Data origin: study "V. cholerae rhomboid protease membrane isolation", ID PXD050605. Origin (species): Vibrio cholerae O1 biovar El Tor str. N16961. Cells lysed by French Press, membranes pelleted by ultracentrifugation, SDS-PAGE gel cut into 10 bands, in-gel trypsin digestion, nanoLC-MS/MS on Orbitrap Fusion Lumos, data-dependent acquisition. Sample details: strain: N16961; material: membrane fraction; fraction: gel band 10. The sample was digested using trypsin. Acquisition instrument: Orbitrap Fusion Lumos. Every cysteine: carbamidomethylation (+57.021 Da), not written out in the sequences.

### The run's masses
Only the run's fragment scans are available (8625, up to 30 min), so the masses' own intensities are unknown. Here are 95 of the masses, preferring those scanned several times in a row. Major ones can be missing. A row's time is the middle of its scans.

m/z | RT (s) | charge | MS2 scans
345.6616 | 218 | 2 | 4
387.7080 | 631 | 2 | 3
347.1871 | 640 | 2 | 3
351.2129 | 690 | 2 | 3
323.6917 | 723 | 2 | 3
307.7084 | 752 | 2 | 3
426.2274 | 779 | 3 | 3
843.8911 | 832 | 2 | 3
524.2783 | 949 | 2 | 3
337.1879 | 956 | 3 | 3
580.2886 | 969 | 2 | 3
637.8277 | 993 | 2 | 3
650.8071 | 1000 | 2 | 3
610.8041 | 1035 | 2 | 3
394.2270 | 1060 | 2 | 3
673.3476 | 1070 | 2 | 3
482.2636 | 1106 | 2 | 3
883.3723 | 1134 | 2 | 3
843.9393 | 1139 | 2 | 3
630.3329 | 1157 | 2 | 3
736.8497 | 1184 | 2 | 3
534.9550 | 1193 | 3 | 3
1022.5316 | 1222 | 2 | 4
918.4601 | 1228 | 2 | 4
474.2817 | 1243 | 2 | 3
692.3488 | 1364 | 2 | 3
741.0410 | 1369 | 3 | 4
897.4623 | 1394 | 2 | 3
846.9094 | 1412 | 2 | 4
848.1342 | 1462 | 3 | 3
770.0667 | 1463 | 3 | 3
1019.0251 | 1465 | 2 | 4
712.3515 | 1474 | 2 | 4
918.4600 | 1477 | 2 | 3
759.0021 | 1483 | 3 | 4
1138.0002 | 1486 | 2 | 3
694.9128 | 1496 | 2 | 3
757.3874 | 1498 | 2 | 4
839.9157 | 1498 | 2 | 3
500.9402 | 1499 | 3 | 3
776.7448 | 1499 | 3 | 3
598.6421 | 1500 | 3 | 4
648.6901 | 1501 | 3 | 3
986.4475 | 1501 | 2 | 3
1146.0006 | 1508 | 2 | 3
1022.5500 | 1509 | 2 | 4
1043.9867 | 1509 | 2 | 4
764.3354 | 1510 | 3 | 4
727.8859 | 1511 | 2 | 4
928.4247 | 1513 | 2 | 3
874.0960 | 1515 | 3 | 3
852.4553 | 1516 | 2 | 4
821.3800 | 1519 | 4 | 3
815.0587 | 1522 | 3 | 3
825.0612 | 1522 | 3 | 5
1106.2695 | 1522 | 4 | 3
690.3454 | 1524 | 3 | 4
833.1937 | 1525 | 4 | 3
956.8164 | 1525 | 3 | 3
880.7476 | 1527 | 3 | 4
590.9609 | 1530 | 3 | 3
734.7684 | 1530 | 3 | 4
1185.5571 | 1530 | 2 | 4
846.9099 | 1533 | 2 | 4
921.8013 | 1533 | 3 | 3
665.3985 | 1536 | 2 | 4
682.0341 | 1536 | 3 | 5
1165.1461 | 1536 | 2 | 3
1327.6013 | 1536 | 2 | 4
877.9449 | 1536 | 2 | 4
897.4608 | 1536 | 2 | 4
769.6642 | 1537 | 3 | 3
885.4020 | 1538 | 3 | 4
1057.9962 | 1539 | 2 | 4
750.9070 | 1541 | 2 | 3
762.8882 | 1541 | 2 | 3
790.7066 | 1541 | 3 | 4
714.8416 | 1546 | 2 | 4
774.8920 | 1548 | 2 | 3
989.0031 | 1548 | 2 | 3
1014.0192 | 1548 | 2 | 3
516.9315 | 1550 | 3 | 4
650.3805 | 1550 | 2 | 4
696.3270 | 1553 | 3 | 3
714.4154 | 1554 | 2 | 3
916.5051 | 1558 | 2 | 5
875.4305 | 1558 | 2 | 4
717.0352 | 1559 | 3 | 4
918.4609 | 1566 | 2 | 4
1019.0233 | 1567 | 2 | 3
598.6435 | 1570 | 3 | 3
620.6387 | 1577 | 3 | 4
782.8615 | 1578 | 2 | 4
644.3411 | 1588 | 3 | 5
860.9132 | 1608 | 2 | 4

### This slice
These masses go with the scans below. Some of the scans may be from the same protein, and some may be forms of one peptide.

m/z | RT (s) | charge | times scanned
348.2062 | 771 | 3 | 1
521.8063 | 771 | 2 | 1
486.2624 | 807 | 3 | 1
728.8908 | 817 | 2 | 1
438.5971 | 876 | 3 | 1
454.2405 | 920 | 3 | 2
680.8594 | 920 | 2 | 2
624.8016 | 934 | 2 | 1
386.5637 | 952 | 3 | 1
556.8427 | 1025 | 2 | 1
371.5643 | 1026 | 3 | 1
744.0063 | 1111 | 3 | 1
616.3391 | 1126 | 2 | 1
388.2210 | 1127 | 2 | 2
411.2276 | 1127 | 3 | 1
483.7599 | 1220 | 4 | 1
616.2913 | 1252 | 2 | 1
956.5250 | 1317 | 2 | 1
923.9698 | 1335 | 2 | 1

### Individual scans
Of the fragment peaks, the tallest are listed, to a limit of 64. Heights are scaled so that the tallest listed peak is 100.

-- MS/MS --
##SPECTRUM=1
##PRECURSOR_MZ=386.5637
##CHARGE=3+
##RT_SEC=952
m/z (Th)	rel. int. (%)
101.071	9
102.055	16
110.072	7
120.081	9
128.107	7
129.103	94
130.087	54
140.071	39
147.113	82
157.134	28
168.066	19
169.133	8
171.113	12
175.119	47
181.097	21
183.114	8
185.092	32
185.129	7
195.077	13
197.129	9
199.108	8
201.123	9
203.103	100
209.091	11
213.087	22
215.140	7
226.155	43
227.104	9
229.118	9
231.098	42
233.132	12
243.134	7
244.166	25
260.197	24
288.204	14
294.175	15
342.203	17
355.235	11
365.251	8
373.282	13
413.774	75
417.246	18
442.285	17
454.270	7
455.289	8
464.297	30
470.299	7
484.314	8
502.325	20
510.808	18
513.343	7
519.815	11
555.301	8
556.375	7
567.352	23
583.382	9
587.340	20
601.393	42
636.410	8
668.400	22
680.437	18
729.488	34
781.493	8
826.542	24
Suggested sequence: TETPKVELIK
Estimated confidence: very high, 99%
Protein: ParB family protein (VC_A1114, Q9KKJ3)
Assignments: a2+ = 203.103, y1-H2O+ = 129.103, y1+ = 147.113, y7++ = 413.774, y1-NH3+ = 130.087, int(PK) = 226.155, y5+ = 601.393, b2+ = 231.098, y6+ = 729.488, y8++ = 464.297, y7+ = 826.542, y2+ = 260.197, int(PKVEL) = 567.352, b2-H2O+ = 213.087, int(TP-H2O) = 181.097, y4+ = 502.325, int(PKVELI) = 680.437, int(VEL) = 342.203, Imm-E = 102.055, y3+ = 373.282, int(TP-CO) = 171.113, y9-H2O++ = 519.815, int(VE-CO) = 201.123, int(VE) = 229.118, y5-H2O+ = 583.382, int(TP) = 199.108, y8-H2O++ = 455.289, y4-H2O+ = 484.314, y6++ = 365.251, int(EL) = 243.134, int(KVEL) = 470.299, int(EL-CO) = 215.140, int(PKVE) = 454.270

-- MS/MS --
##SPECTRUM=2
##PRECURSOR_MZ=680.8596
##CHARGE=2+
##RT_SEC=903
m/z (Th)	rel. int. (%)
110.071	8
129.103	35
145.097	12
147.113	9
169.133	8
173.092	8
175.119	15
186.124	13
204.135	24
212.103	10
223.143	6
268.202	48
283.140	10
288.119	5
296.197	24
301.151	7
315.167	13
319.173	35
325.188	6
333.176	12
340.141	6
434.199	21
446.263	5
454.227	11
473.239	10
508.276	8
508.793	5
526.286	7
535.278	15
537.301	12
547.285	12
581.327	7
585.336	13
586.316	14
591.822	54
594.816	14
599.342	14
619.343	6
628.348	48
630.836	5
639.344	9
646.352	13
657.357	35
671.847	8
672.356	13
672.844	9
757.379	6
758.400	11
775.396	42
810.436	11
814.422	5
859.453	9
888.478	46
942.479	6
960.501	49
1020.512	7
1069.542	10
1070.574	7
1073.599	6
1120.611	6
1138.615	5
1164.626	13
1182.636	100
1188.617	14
Suggested sequence: TADGKIEVLDGSR
Estimated confidence: very high, 99%
Protein: ParB family protein (VC_A1114, Q9KKJ3)
Assignments: y6-H2O+ = 628.348, y8+ = 888.478, y7+ = 775.396, y3+ = 319.173, y4+ = 434.199, y1+ = 175.119, y11++ = 594.816, y11+ = 1188.617, b6+ = 586.316, y6+ = 646.352, y6-NH3++ = 315.167, y5+ = 547.285, y10++ = 537.301, a2+ = 145.097, b5+ = 473.239, precursor-H2O++ = 671.847, b2+ = 173.092, int(DGK) = 301.151, y10+ = 1073.599, y7-H2O+ = 757.379, y9++ = 508.793, b3+ = 288.119, b8+ = 814.422

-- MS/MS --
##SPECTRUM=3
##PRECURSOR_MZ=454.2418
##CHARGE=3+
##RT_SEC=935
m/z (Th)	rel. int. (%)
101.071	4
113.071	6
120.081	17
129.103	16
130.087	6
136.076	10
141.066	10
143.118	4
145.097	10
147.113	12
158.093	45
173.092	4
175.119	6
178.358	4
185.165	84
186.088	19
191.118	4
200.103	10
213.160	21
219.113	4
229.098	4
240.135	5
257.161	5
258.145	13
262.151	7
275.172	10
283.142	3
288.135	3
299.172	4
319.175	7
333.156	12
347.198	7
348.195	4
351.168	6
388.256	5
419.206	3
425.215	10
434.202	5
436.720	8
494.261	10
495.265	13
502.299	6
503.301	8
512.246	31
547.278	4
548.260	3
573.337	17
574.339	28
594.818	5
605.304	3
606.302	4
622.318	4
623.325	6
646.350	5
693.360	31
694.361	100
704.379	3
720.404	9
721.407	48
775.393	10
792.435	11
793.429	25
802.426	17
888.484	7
The same neutral mass as scan 2, in a different charge state. Shared peaks include scan 2's y1+, y3+, y4+, y5+, y6+, y7+, y8+ and y11++.
Suggested sequence: TADGKIEVLDGSR
Estimated confidence: high, 90%
Protein: ParB family protein (VC_A1114, Q9KKJ3)
Assignments: y1-NH3+ = 158.093, a2+ = 145.097, y7+ = 775.393, y3+ = 319.175, y8+ = 888.484, y2+ = 262.151, y1+ = 175.119, y11++ = 594.818, y6+ = 646.350, y4+ = 434.202, b2+ = 173.092, y5+ = 547.278

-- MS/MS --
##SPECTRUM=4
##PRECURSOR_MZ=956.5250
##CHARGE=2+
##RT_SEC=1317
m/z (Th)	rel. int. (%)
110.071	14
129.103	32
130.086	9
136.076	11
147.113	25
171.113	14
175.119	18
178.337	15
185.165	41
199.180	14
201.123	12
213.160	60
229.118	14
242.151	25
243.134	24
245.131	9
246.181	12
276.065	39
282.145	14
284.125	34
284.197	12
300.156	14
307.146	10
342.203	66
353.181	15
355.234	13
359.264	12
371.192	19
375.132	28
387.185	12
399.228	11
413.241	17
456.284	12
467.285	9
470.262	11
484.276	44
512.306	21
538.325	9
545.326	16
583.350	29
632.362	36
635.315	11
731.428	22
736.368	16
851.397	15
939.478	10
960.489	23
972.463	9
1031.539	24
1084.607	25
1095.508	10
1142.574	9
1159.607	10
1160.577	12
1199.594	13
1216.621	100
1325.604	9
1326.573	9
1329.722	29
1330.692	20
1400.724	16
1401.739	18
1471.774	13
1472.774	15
Suggested sequence: VLEVAAIGQANDVSGELVK
Estimated confidence: very high, 99%
Protein: Long-chain-fatty-acid--CoA ligase (VC_1985, Q9KQL3)
Assignments: y12+ = 1216.621, b3+ = 342.203, b2+ = 213.160, a2+ = 185.165, y6+ = 632.362, y1-H2O+ = 129.103, y13+ = 1329.722, b6+ = 583.350, int(VAA) = 242.151, y1+ = 147.113, int(LE) = 243.134, y10+ = 1031.539, y9+ = 960.489, y7+ = 731.428, b5+ = 512.306, int(EVAA) = 371.192, y14+ isotope = 1401.739, int(LEVA) = 413.241, y5+ = 545.326, y14+ = 1400.724, y15+ isotope = 1472.774, int(EV) = 229.118, int(VA) = 171.113, int(EVA) = 300.156, int(EVA-H2O) = 282.145, y12-NH3+ = 1199.594, int(VAAI) = 355.234, y15+ = 1471.774, int(EV-CO) = 201.123, int(SGEL) = 387.185, y2+ = 246.181, y3+ = 359.264, y11+ = 1159.607, y1-NH3+ = 130.086, y11-NH3+ = 1142.574

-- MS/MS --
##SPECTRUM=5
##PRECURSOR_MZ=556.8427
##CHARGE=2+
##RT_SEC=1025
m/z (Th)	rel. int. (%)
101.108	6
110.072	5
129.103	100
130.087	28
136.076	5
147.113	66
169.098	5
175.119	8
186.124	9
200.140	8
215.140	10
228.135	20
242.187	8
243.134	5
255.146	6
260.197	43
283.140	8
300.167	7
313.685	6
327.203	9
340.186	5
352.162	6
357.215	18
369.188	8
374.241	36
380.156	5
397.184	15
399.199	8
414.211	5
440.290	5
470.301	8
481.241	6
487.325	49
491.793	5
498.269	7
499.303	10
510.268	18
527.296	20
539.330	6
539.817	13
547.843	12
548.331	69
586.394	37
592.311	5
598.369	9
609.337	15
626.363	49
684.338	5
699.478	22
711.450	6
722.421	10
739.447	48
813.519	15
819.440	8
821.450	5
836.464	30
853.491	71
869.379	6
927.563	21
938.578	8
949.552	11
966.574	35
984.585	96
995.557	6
Suggested sequence: KGNNLVLNLK
Estimated confidence: very high, 99%
Protein: ParB family protein (VC_A1114, Q9KKJ3)
Assignments: y1-H2O+ = 129.103, y9+ = 984.585, b8+ = 853.491, precursor-NH3++ = 548.331, y1+ = 147.113, b6+ = 626.363, y4+ = 487.325, b7+ = 739.447, y2+ = 260.197, y5+ = 586.394, y3+ = 374.241, b9+ = 966.574, b8-NH3+ = 836.464, y1-NH3+ = 130.087, y6+ = 699.478, y8+ = 927.563, b5+ = 527.296, int(NL) = 228.135, y3-NH3+ = 357.215, b5-NH3+ = 510.268, y7+ = 813.519, b4-NH3+ = 397.184, b6-NH3+ = 609.337, precursor-H2O++ = 547.843, b9-NH3+ = 949.552, b7-NH3+ = 722.421, a5+ = 499.303, b2+ = 186.124, int(NLV) = 327.203, a6+ = 598.369, a9+ = 938.578, b3-NH3+ = 283.140, y4-NH3+ = 470.301, int(GNNL) = 399.199, int(NL-CO) = 200.140, y2-H2O+ = 242.187, b3+ = 300.167, a1+ = 101.108, b5-H2O++ = 255.146, b6++ = 313.685, a7+ = 711.450, b4+ = 414.211, int(NLVL) = 440.290, b2-NH3+ = 169.098

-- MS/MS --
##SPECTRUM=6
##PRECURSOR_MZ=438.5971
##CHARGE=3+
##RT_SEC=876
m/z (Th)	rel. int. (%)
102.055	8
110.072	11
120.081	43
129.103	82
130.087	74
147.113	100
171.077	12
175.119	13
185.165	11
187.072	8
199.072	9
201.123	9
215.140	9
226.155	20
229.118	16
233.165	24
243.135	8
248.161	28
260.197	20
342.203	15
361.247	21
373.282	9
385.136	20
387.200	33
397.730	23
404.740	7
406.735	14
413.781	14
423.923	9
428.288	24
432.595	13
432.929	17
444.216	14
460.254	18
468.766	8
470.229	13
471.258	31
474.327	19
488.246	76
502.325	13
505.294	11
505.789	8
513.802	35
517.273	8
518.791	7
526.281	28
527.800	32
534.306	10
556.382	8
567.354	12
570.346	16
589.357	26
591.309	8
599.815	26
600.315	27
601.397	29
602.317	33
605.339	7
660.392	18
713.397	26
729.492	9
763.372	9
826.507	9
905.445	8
Relative to scan 1, the neutral mass is about 156.10 Da heavier. Shared peaks include that scan's y1+, y2+, y3+, y4+, y5+ and y6+. Moved by the same mass: scan 1's b2+ to 387.200 (b3+ here).
Suggested sequence: RTETPKVELIK
Estimated confidence: very high, 99%
Protein: ParB family protein (VC_A1114, Q9KKJ3)
Assignments: y1+ = 147.113, y1-H2O+ = 129.103, b4+ = 488.246, y1-NH3+ = 130.087, b3+ = 387.200, b9++ = 527.800, b8++ = 471.258, y5+ = 601.397, b6+ = 713.397, b7-H2O++ = 397.730, int(PK) = 226.155, y2+ = 260.197, a4+ = 460.254, precursor-NH3+++ = 432.929, int(VE) = 229.118, int(VEL) = 342.203, b7++ = 406.735, precursor-H2O+++ = 432.595, y4+ = 502.325, int(PKVEL) = 567.354, int(EL-CO) = 215.140, y3+ = 373.282, int(VE-CO) = 201.123, y6+ = 729.492, int(EL) = 243.135, Imm-E = 102.055, b9-H2O++ = 518.791

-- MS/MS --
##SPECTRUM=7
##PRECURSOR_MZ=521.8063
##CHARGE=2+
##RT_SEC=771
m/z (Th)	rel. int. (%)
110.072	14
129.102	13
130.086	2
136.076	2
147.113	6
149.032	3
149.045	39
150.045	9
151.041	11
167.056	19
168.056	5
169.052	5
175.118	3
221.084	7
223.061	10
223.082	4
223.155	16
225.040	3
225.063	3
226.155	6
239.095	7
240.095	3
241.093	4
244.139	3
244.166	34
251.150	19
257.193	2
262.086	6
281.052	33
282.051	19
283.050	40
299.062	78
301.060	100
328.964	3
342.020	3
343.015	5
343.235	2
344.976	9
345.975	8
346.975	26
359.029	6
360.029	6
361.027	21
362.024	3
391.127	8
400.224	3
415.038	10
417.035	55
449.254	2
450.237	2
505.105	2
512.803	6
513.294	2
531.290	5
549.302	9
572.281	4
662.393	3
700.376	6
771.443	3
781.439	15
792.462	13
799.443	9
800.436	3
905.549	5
Suggested sequence: HLTGYKVPK
Estimated confidence: very high, 99%
Protein: Long-chain-fatty-acid--CoA ligase (VC_1985, Q9KQL3)
Assignments: y2+ = 244.166, b2+ = 251.150, a2+ = 223.155, b7-H2O+ = 781.439, Imm-H = 110.072, y1-H2O+ = 129.102, y7+ = 792.462, b7+ = 799.443, b6+ = 700.376, y1+ = 147.113, precursor-H2O++ = 512.803, y2-H2O+ = 226.155, y8+ = 905.549, b5+ = 572.281, b7++ = 400.224, precursor-NH3++ = 513.294, int(TGYK) = 450.237, Imm-Y = 136.076, y3+ = 343.235, y1-NH3+ = 130.086

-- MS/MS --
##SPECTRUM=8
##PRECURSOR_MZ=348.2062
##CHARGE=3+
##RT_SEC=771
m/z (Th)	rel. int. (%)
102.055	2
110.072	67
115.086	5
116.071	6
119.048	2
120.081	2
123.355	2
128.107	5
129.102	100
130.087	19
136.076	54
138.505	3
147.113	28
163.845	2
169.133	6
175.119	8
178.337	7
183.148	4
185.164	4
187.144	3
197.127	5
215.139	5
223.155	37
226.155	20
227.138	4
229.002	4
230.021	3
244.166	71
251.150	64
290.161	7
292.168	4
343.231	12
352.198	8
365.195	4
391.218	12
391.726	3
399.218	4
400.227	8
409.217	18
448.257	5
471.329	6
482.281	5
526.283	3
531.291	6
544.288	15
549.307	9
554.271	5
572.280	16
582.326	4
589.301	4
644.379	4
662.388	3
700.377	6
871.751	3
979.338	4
Same neutral mass as scan 7, in a different charge state and at about the same time. Recurring here: scan 7's b2+, b5+, b6+, b7++, y1+, y2+ and y3+.
Suggested sequence: HLTGYKVPK
Estimated confidence: very high, 99%
Protein: Long-chain-fatty-acid--CoA ligase (VC_1985, Q9KQL3)
Assignments: y1-H2O+ = 129.102, y2+ = 244.166, Imm-H = 110.072, b2+ = 251.150, Imm-Y = 136.076, a2+ = 223.155, y1+ = 147.113, y2-H2O+ = 226.155, y1-NH3+ = 130.087, b4+ = 409.217, b5+ = 572.280, a5+ = 544.288, y3+ = 343.231, b7-H2O++ = 391.218, b7++ = 400.227, b3+ = 352.198, int(VP-CO) = 169.133, y4+ = 471.329, b6+ = 700.377, b5-H2O+ = 554.271, int(GYKV) = 448.257, int(LT) = 215.139, int(VP) = 197.127, y2-NH3+ = 227.138, int(YK) = 292.168, int(LT-CO) = 187.144

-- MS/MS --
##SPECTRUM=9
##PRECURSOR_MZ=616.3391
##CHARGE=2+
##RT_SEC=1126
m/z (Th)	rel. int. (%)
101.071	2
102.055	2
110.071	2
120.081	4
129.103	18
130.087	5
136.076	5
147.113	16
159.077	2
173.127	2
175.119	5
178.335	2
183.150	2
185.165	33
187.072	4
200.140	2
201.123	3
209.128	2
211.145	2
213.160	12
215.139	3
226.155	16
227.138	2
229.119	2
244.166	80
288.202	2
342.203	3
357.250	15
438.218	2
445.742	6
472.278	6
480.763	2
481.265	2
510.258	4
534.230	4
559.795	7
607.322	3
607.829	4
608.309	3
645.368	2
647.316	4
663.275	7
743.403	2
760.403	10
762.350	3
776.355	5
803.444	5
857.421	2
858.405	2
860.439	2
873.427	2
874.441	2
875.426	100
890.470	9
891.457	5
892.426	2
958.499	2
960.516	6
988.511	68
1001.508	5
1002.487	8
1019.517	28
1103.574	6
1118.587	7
Suggested sequence: LVEFRDDLPK
Estimated confidence: very high, 99%
Protein: Long-chain-fatty-acid--CoA ligase (VC_1985, Q9KQL3)
Assignments: b7+ = 875.426, y2+ = 244.166, b8+ = 988.511, a2+ = 185.165, y8+ = 1019.517, y1-H2O+ = 129.103, y2-H2O+ = 226.155, y1+ = 147.113, y3+ = 357.250, b2+ = 213.160, b6+ = 760.403, y7+ = 890.470, y8-NH3+ = 1002.487, y9+ = 1118.587, y9++ = 559.795, y4+ = 472.278, y7++ = 445.742, a8+ = 960.516, y8-H2O+ = 1001.508, y1-NH3+ = 130.087, int(FRDD) = 534.230, Imm-F = 120.081, y8++ = 510.258, precursor-NH3++ = 607.829, b3+ = 342.203, int(VE-CO) = 201.123, int(LP) = 211.145, b5+ = 645.368, b7-NH3+ = 858.405, b7-H2O+ = 857.421, int(VE) = 229.119, y2-NH3+ = 227.138, Imm-E = 102.055, int(LP-CO) = 183.150, b7++ = 438.218, y6+ = 743.403

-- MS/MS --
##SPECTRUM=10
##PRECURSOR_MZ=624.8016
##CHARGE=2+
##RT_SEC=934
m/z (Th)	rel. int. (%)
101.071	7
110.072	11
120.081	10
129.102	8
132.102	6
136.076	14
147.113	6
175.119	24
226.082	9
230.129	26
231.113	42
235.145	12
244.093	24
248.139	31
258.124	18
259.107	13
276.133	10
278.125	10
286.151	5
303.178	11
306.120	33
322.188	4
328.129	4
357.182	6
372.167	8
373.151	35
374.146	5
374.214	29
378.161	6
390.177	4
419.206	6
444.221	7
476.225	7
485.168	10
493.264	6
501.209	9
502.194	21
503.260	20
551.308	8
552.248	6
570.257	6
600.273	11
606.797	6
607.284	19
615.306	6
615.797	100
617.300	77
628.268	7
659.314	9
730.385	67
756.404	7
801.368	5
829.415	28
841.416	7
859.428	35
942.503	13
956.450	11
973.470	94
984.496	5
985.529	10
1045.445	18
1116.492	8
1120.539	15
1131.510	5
Suggested sequence: QFNELNEAQR
Estimated confidence: very high, 99%
Protein: ParB family protein (VC_A1114, Q9KKJ3)
Assignments: precursor-H2O++ = 615.797, y8+ = 973.470, y5+ = 617.300, y6+ = 730.385, b3-NH3+ = 373.151, y7+ = 859.428, a2+ = 248.139, y3+ = 374.214, y1+ = 175.119, int(NE) = 244.093, b4-NH3+ = 502.194, y4+ = 503.260, b2-H2O+ = 258.124, y9+ = 1120.539, b2-NH3+ = 259.107, y5-NH3+ = 600.273, y8-NH3+ = 956.450, y2+ = 303.178, Imm-F = 120.081, b2+ = 276.133, b4-H2O+ = 501.209, int(NE-H2O) = 226.082, b3-H2O+ = 372.167, a1+ = 101.071, y7-H2O+ = 841.416, y2-NH3+ = 286.151, b3+ = 390.177

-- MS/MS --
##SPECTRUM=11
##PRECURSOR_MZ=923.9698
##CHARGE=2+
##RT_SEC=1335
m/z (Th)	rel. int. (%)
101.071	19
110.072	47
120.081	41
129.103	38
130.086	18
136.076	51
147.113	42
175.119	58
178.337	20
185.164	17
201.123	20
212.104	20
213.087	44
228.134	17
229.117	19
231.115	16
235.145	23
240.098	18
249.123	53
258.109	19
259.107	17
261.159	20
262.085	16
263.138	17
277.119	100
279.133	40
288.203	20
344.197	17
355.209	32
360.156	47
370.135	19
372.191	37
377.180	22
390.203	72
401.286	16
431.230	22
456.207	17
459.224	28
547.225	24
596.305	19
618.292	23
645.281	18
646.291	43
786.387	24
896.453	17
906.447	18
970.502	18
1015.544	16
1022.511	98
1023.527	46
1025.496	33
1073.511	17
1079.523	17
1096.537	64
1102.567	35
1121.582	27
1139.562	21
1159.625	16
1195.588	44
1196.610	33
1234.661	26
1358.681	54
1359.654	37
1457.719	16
Suggested sequence: EFLVYVAENINAEHAK
Estimated confidence: very high, 99%
Protein: ParB family protein (VC_A1114, Q9KKJ3)
Assignments: b2+ = 277.119, b3+ = 390.203, y10+ = 1096.537, y12+ = 1358.681, a2+ = 249.123, Imm-Y = 136.076, Imm-H = 110.072, y11+ = 1195.588, y1+ = 147.113, Imm-F = 120.081, y1-H2O+ = 129.103, b3-H2O+ = 372.191, y9+ = 1025.496, y3+ = 355.209, y2-NH3+ = 201.123, y1-NH3+ = 130.086, b2-H2O+ = 259.107, y8+ = 896.453, y10-NH3+ = 1079.523, y13+ = 1457.719

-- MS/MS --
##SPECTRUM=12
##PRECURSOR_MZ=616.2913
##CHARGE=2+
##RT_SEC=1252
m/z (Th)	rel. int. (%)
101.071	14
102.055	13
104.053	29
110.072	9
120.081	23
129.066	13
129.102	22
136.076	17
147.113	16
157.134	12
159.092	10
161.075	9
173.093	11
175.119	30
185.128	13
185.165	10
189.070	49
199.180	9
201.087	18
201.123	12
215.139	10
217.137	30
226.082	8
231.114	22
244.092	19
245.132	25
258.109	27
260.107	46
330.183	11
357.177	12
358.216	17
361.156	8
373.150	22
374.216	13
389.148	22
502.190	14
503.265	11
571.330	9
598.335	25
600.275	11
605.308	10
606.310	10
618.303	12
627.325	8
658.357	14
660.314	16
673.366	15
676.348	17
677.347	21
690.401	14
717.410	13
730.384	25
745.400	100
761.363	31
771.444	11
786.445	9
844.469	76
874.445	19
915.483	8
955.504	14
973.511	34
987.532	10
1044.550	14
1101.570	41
Compared with scan 10, this peptide measures about 17.02 Da lighter. Recurring here: that scan's y1+, y3+, y4+ and y6+. Moved by the same mass: scan 10's b3+ to 373.150.
Suggested sequence: [Gln->pyro-Glu]-QFNELNEAQR
Estimated confidence: high, 90%
Protein: ParB family protein (VC_A1114, Q9KKJ3)
Assignments: y1+ = 175.119, y6+ = 730.384, Imm-F = 120.081, a2+ = 231.114, b3+ = 373.150, Imm-Q = 101.071, b4+ = 502.190, y3+ = 374.216, Imm-E = 102.055, y6-NH3++ = 357.177, y5-NH3+ = 600.275, y4+ = 503.265

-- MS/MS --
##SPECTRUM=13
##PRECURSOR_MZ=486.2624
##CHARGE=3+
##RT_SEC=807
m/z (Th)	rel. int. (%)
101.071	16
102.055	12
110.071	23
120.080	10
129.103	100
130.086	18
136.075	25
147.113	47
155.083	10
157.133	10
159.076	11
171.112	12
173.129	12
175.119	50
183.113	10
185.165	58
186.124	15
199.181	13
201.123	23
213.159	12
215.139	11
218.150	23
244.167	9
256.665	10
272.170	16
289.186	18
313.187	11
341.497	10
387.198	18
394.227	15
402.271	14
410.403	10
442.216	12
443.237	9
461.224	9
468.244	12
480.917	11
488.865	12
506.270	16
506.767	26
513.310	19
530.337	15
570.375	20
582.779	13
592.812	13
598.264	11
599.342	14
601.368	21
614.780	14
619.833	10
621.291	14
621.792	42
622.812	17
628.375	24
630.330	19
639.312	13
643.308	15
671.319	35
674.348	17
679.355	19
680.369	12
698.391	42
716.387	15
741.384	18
Suggested sequence: VLREENDAQLAAK
Estimated confidence: very high, 99%
Protein: Long-chain-fatty-acid--CoA ligase (VC_1985, Q9KQL3)
Assignments: y1-H2O+ = 129.103, a2+ = 185.165, y1+ = 147.113, y7-H2O+ = 698.391, y2+ = 218.150, y2-NH3+ = 201.123, y6+ = 601.368, y5-NH3+ = 513.310, y12++ = 679.355, y1-NH3+ = 130.086, b6+ = 741.384, y3+ = 289.186, y11++ = 622.812, Imm-Q = 101.071, y7+ = 716.387, y5+ = 530.337, y4+ = 402.271, b2+ = 213.159, Imm-E = 102.055, int(AQL) = 313.187

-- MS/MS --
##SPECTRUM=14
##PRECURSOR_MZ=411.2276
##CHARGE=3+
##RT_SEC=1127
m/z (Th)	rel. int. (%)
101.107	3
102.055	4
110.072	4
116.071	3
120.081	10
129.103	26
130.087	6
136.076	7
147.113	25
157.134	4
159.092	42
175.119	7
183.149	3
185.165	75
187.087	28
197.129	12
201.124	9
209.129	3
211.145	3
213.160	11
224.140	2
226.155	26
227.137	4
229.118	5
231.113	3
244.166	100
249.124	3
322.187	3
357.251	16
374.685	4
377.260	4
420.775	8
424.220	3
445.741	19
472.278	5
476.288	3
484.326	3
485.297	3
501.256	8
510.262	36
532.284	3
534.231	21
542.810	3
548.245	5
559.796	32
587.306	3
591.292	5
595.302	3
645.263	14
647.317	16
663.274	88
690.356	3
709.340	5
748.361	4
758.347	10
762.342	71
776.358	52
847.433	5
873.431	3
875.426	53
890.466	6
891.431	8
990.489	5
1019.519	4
Same neutral mass as scan 9, in a different charge state and at about the same time. Recurring here: that scan's y2+, y3+, y4+, y7+, y7++, y8+, y8++ and y9++.
Suggested sequence: LVEFRDDLPK
Estimated confidence: very high, 99%
Protein: Long-chain-fatty-acid--CoA ligase (VC_1985, Q9KQL3)
Assignments: y2+ = 244.166, a2+ = 185.165, b7+ = 875.426, y8++ = 510.262, y9++ = 559.796, y2-H2O+ = 226.155, y1-H2O+ = 129.103, y1+ = 147.113, int(FRDD) = 534.231, y7++ = 445.741, y3+ = 357.251, b2+ = 213.160, Imm-F = 120.081, int(VE-CO) = 201.124, y8-H2O++ = 501.256, y7+ = 890.466, y1-NH3+ = 130.087, int(EFRD) = 548.245, a7+ = 847.433, int(VE) = 229.118, y4+ = 472.278, Imm-E = 102.055, y2-NH3+ = 227.137, y8+ = 1019.519, int(LP-CO) = 183.149, int(LP) = 211.145, Imm-K = 101.107, y5+ = 587.306

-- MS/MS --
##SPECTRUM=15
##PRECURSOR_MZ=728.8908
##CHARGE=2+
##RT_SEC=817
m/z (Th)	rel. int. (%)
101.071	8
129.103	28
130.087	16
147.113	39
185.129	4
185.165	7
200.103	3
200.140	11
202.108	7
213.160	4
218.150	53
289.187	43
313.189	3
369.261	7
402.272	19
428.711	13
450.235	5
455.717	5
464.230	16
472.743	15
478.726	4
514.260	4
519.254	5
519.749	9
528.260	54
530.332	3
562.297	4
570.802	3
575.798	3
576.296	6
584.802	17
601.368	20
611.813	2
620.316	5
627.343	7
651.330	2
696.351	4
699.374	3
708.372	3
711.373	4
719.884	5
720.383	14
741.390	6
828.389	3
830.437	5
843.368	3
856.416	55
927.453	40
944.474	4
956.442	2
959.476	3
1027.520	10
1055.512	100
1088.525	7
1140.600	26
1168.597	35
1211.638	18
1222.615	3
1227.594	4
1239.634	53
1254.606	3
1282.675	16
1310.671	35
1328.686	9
Same neutral mass as scan 13, in a different charge state and at about the same time. Shared peaks include that scan's b2+, b6+, y1+, y2+, y3+, y4+, y5+ and y6+.
Suggested sequence: VLREENDAQLAAK
Estimated confidence: very high, 99%
Protein: Long-chain-fatty-acid--CoA ligase (VC_1985, Q9KQL3)
Assignments: b9+ = 1055.512, b7+ = 856.416, b9++ = 528.260, b11+ = 1239.634, y2+ = 218.150, y3+ = 289.187, b8+ = 927.453, y1+ = 147.113, b10+ = 1168.597, b12+ = 1310.671, y1-H2O+ = 129.103, a10+ = 1140.600, y6+ = 601.368, y4+ = 402.272, a11+ = 1211.638, b10++ = 584.802, y1-NH3+ = 130.087, b8++ = 464.230, a12+ = 1282.675, precursor-NH3++ = 720.383, b7++ = 428.711, y2-H2O+ = 200.140, a9+ = 1027.520, b9-NH3++ = 519.749, Imm-Q = 101.071, y10+ = 1088.525, b5+ = 627.343, a2+ = 185.165, b3+ = 369.261, b6+ = 741.390, b8-NH3++ = 455.717, precursor-H2O++ = 719.884, b11++ = 620.316, b9-H2O++ = 519.254, y8+ = 830.437, b2+ = 213.160, int(LA) = 185.129, y11-NH3+ = 1227.594, y5+ = 530.332, y7-NH3+ = 699.374, int(AQ) = 200.103, int(AQL) = 313.189, b10-H2O++ = 575.798, y9+ = 959.476, b11-NH3+ = 1222.615, b11-NH3++ = 611.813

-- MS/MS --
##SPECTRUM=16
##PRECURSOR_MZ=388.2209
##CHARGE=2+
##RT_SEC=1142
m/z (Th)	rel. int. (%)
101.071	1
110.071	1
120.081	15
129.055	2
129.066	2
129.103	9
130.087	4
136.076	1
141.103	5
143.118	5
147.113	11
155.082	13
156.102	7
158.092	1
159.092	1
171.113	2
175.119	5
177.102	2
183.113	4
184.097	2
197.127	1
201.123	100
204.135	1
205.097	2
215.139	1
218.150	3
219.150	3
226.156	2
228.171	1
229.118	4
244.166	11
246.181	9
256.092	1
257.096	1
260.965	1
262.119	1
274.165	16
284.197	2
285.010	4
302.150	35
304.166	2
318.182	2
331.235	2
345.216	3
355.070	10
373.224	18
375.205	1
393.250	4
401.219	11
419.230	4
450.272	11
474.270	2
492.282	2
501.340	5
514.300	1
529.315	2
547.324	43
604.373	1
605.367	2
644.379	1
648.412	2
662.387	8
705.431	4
Suggested sequence: DIPGFVK
Estimated confidence: high, 95%
Protein: Long-chain-fatty-acid--CoA ligase (VC_1985, Q9KQL3)
Assignments: a2+ = 201.123, y5+ = 547.324, int(PGF) = 302.150, y5++ = 274.165, Imm-F = 120.081, int(PG) = 155.082, y4+ = 450.272, int(PGFV) = 401.219, y1+ = 147.113, y1-H2O+ = 129.103, y2+ = 246.181, y1-NH3+ = 130.087, y3+ = 393.250, b2+ = 229.118, int(GF-CO) = 177.102, int(GF) = 205.097, int(GFV) = 304.166, y2-H2O+ = 228.171
Probable co-eluting peptide: LGIFTPK (2+), giving b2+ = 171.113, y2+ = 244.166, b3+ = 284.197, y3+ = 345.216, y4+ = 492.282, y5+ = 605.367, y6+ = 662.387

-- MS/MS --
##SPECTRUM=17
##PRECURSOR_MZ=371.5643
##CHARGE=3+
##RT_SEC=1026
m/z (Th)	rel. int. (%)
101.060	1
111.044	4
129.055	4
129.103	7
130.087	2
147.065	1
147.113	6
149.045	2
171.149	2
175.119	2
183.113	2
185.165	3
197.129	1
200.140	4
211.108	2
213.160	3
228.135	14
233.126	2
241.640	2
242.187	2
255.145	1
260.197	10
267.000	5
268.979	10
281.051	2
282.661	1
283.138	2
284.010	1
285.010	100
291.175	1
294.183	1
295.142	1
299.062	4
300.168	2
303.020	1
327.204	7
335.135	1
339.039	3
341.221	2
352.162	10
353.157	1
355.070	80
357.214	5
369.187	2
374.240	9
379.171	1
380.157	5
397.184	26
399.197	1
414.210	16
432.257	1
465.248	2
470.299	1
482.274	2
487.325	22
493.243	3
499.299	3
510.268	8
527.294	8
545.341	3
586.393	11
The same neutral mass as scan 5, at another charge and at about the same time. The peaks in common include that scan's b3+, b4+, b5+, y1+, y2+, y3+, y4+ and y5+.
Suggested sequence: KGNNLVLNLK
Estimated confidence: very high, 99%
Protein: ParB family protein (VC_A1114, Q9KKJ3)
Assignments: b4-NH3+ = 397.184, y4+ = 487.325, b4+ = 414.210, y5+ = 586.393, y2+ = 260.197, y3+ = 374.240, b5-NH3+ = 510.268, b5+ = 527.294, y1-H2O+ = 129.103, int(NLV) = 327.204, y1+ = 147.113, y3-NH3+ = 357.214, a5+ = 499.299, y1-NH3+ = 130.087, b3+ = 300.168, int(LNL) = 341.221, y2-H2O+ = 242.187, b3-NH3+ = 283.138, int(GNNL) = 399.197, y4-NH3+ = 470.299, b5-H2O++ = 255.145

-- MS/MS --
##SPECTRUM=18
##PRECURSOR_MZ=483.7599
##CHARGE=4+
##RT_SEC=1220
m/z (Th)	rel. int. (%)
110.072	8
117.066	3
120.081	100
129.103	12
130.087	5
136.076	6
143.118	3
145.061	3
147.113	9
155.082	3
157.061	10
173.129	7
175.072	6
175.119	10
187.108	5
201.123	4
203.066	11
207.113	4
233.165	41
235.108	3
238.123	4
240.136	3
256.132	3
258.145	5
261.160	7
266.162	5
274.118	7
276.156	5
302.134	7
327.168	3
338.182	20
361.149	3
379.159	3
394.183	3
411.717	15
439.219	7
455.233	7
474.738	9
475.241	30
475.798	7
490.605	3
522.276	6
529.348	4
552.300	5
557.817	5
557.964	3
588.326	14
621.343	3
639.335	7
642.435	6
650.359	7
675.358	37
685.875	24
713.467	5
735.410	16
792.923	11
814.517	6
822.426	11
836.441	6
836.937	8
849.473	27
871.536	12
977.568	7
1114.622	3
Suggested sequence: FLSDVANAHKPLSLYEK
Estimated confidence: very high, 99%
Protein: ParB family protein (VC_A1114, Q9KKJ3)
Assignments: Imm-F = 120.081, a2+ = 233.165, y7+ = 849.473, y12++ = 685.875, y13++ = 735.410, y1-H2O+ = 129.103, int(SD) = 203.066, y14++ = 792.923, y1+ = 147.113, Imm-H = 110.072, y15++ isotope = 836.937, y3+ = 439.219, b2+ = 261.160, y5+ = 639.335, y8+ = 977.568, int(LS-CO) = 173.129, y11++ = 650.359, int(SDV) = 302.134, int(SD-CO) = 175.072, y15++ = 836.441, Imm-Y = 136.076, y1-NH3+ = 130.087, int(HK) = 266.162, y2-H2O+ = 258.145, y9++ = 557.817, y2+ = 276.156, y4+ = 552.300, int(LS) = 201.123, y9+ = 1114.622, int(ANAH) = 394.183, y15+++ = 557.964, y13+++ = 490.605

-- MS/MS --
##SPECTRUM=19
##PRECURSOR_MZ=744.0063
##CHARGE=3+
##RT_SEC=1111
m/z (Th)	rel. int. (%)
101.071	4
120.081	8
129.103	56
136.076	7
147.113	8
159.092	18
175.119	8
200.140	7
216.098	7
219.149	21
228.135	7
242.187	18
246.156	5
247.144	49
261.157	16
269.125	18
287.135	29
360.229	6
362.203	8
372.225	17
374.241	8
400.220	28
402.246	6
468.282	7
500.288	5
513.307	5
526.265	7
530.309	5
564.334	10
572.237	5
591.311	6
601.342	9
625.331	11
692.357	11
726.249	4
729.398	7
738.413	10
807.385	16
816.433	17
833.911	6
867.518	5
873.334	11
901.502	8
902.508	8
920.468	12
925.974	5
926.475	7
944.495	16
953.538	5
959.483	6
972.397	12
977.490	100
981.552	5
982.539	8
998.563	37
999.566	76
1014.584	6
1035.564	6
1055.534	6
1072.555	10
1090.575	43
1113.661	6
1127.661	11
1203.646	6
Suggested sequence: CHQENGFVWQQSQAQGVAR
Estimated confidence: high, 90%
Protein: ParB family protein (VC_A1114, Q9KKJ3)
Assignments: Imm-W = 159.092, y8+ = 816.433, y9+ = 944.495, b8+ = 972.397, b7+ = 873.334, y10+ = 1072.555, y6+ = 601.342, Imm-F = 120.081, y1+ = 175.119, y7+ = 729.398, y9-H2O+ = 926.475, y10-NH3+ = 1055.534, y4+ = 402.246, y5+ = 530.309, y2+ = 246.156, b6+ = 726.249, Imm-Q = 101.071

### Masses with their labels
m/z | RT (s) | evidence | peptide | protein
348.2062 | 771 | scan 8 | HLTGYKVPK | Long-chain-fatty-acid--CoA ligase (Q9KQL3)
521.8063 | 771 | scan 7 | HLTGYKVPK | Long-chain-fatty-acid--CoA ligase (Q9KQL3)
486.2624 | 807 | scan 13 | VLREENDAQLAAK | Long-chain-fatty-acid--CoA ligase (Q9KQL3)
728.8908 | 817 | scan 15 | VLREENDAQLAAK | Long-chain-fatty-acid--CoA ligase (Q9KQL3)
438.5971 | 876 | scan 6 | RTETPKVELIK | ParB family protein (Q9KKJ3)
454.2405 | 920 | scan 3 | TADGKIEVLDGSR | ParB family protein (Q9KKJ3)
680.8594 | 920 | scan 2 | TADGKIEVLDGSR | ParB family protein (Q9KKJ3)
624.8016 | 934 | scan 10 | QFNELNEAQR | ParB family protein (Q9KKJ3)
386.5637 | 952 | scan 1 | TETPKVELIK | ParB family protein (Q9KKJ3)
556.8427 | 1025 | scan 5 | KGNNLVLNLK | ParB family protein (Q9KKJ3)
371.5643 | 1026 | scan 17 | KGNNLVLNLK | ParB family protein (Q9KKJ3)
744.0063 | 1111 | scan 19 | CHQENGFVWQQSQAQGVAR | ParB family protein (Q9KKJ3)
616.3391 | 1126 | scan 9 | LVEFRDDLPK | Long-chain-fatty-acid--CoA ligase (Q9KQL3)
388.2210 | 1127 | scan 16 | DIPGFVK | Long-chain-fatty-acid--CoA ligase (Q9KQL3)
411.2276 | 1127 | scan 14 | LVEFRDDLPK | Long-chain-fatty-acid--CoA ligase (Q9KQL3)
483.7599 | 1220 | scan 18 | FLSDVANAHKPLSLYEK | ParB family protein (Q9KKJ3)
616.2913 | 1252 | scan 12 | [Gln->pyro-Glu]-QFNELNEAQR | ParB family protein (Q9KKJ3)
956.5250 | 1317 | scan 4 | VLEVAAIGQANDVSGELVK | Long-chain-fatty-acid--CoA ligase (Q9KQL3)
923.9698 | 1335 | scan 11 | EFLVYVAENINAEHAK | ParB family protein (Q9KKJ3)

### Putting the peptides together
- Scans 1, 2, 3, 5, 6, 10, 11, 12, 17, 18 and 19: 8 peptides of ParB family protein (VC_A1114, Q9KKJ3). These scans cover residues 103-115, 126-158, 222-231, 238-256, 277-287 and 295-304 of its 323 residues.
- Scans 4, 7, 8, 9, 13, 14, 15 and 16: 5 peptides of Long-chain-fatty-acid--CoA ligase (VC_1985, Q9KQL3). These scans cover residues 287-293, 481-499, 521-539 and 549-561 of its 566 residues.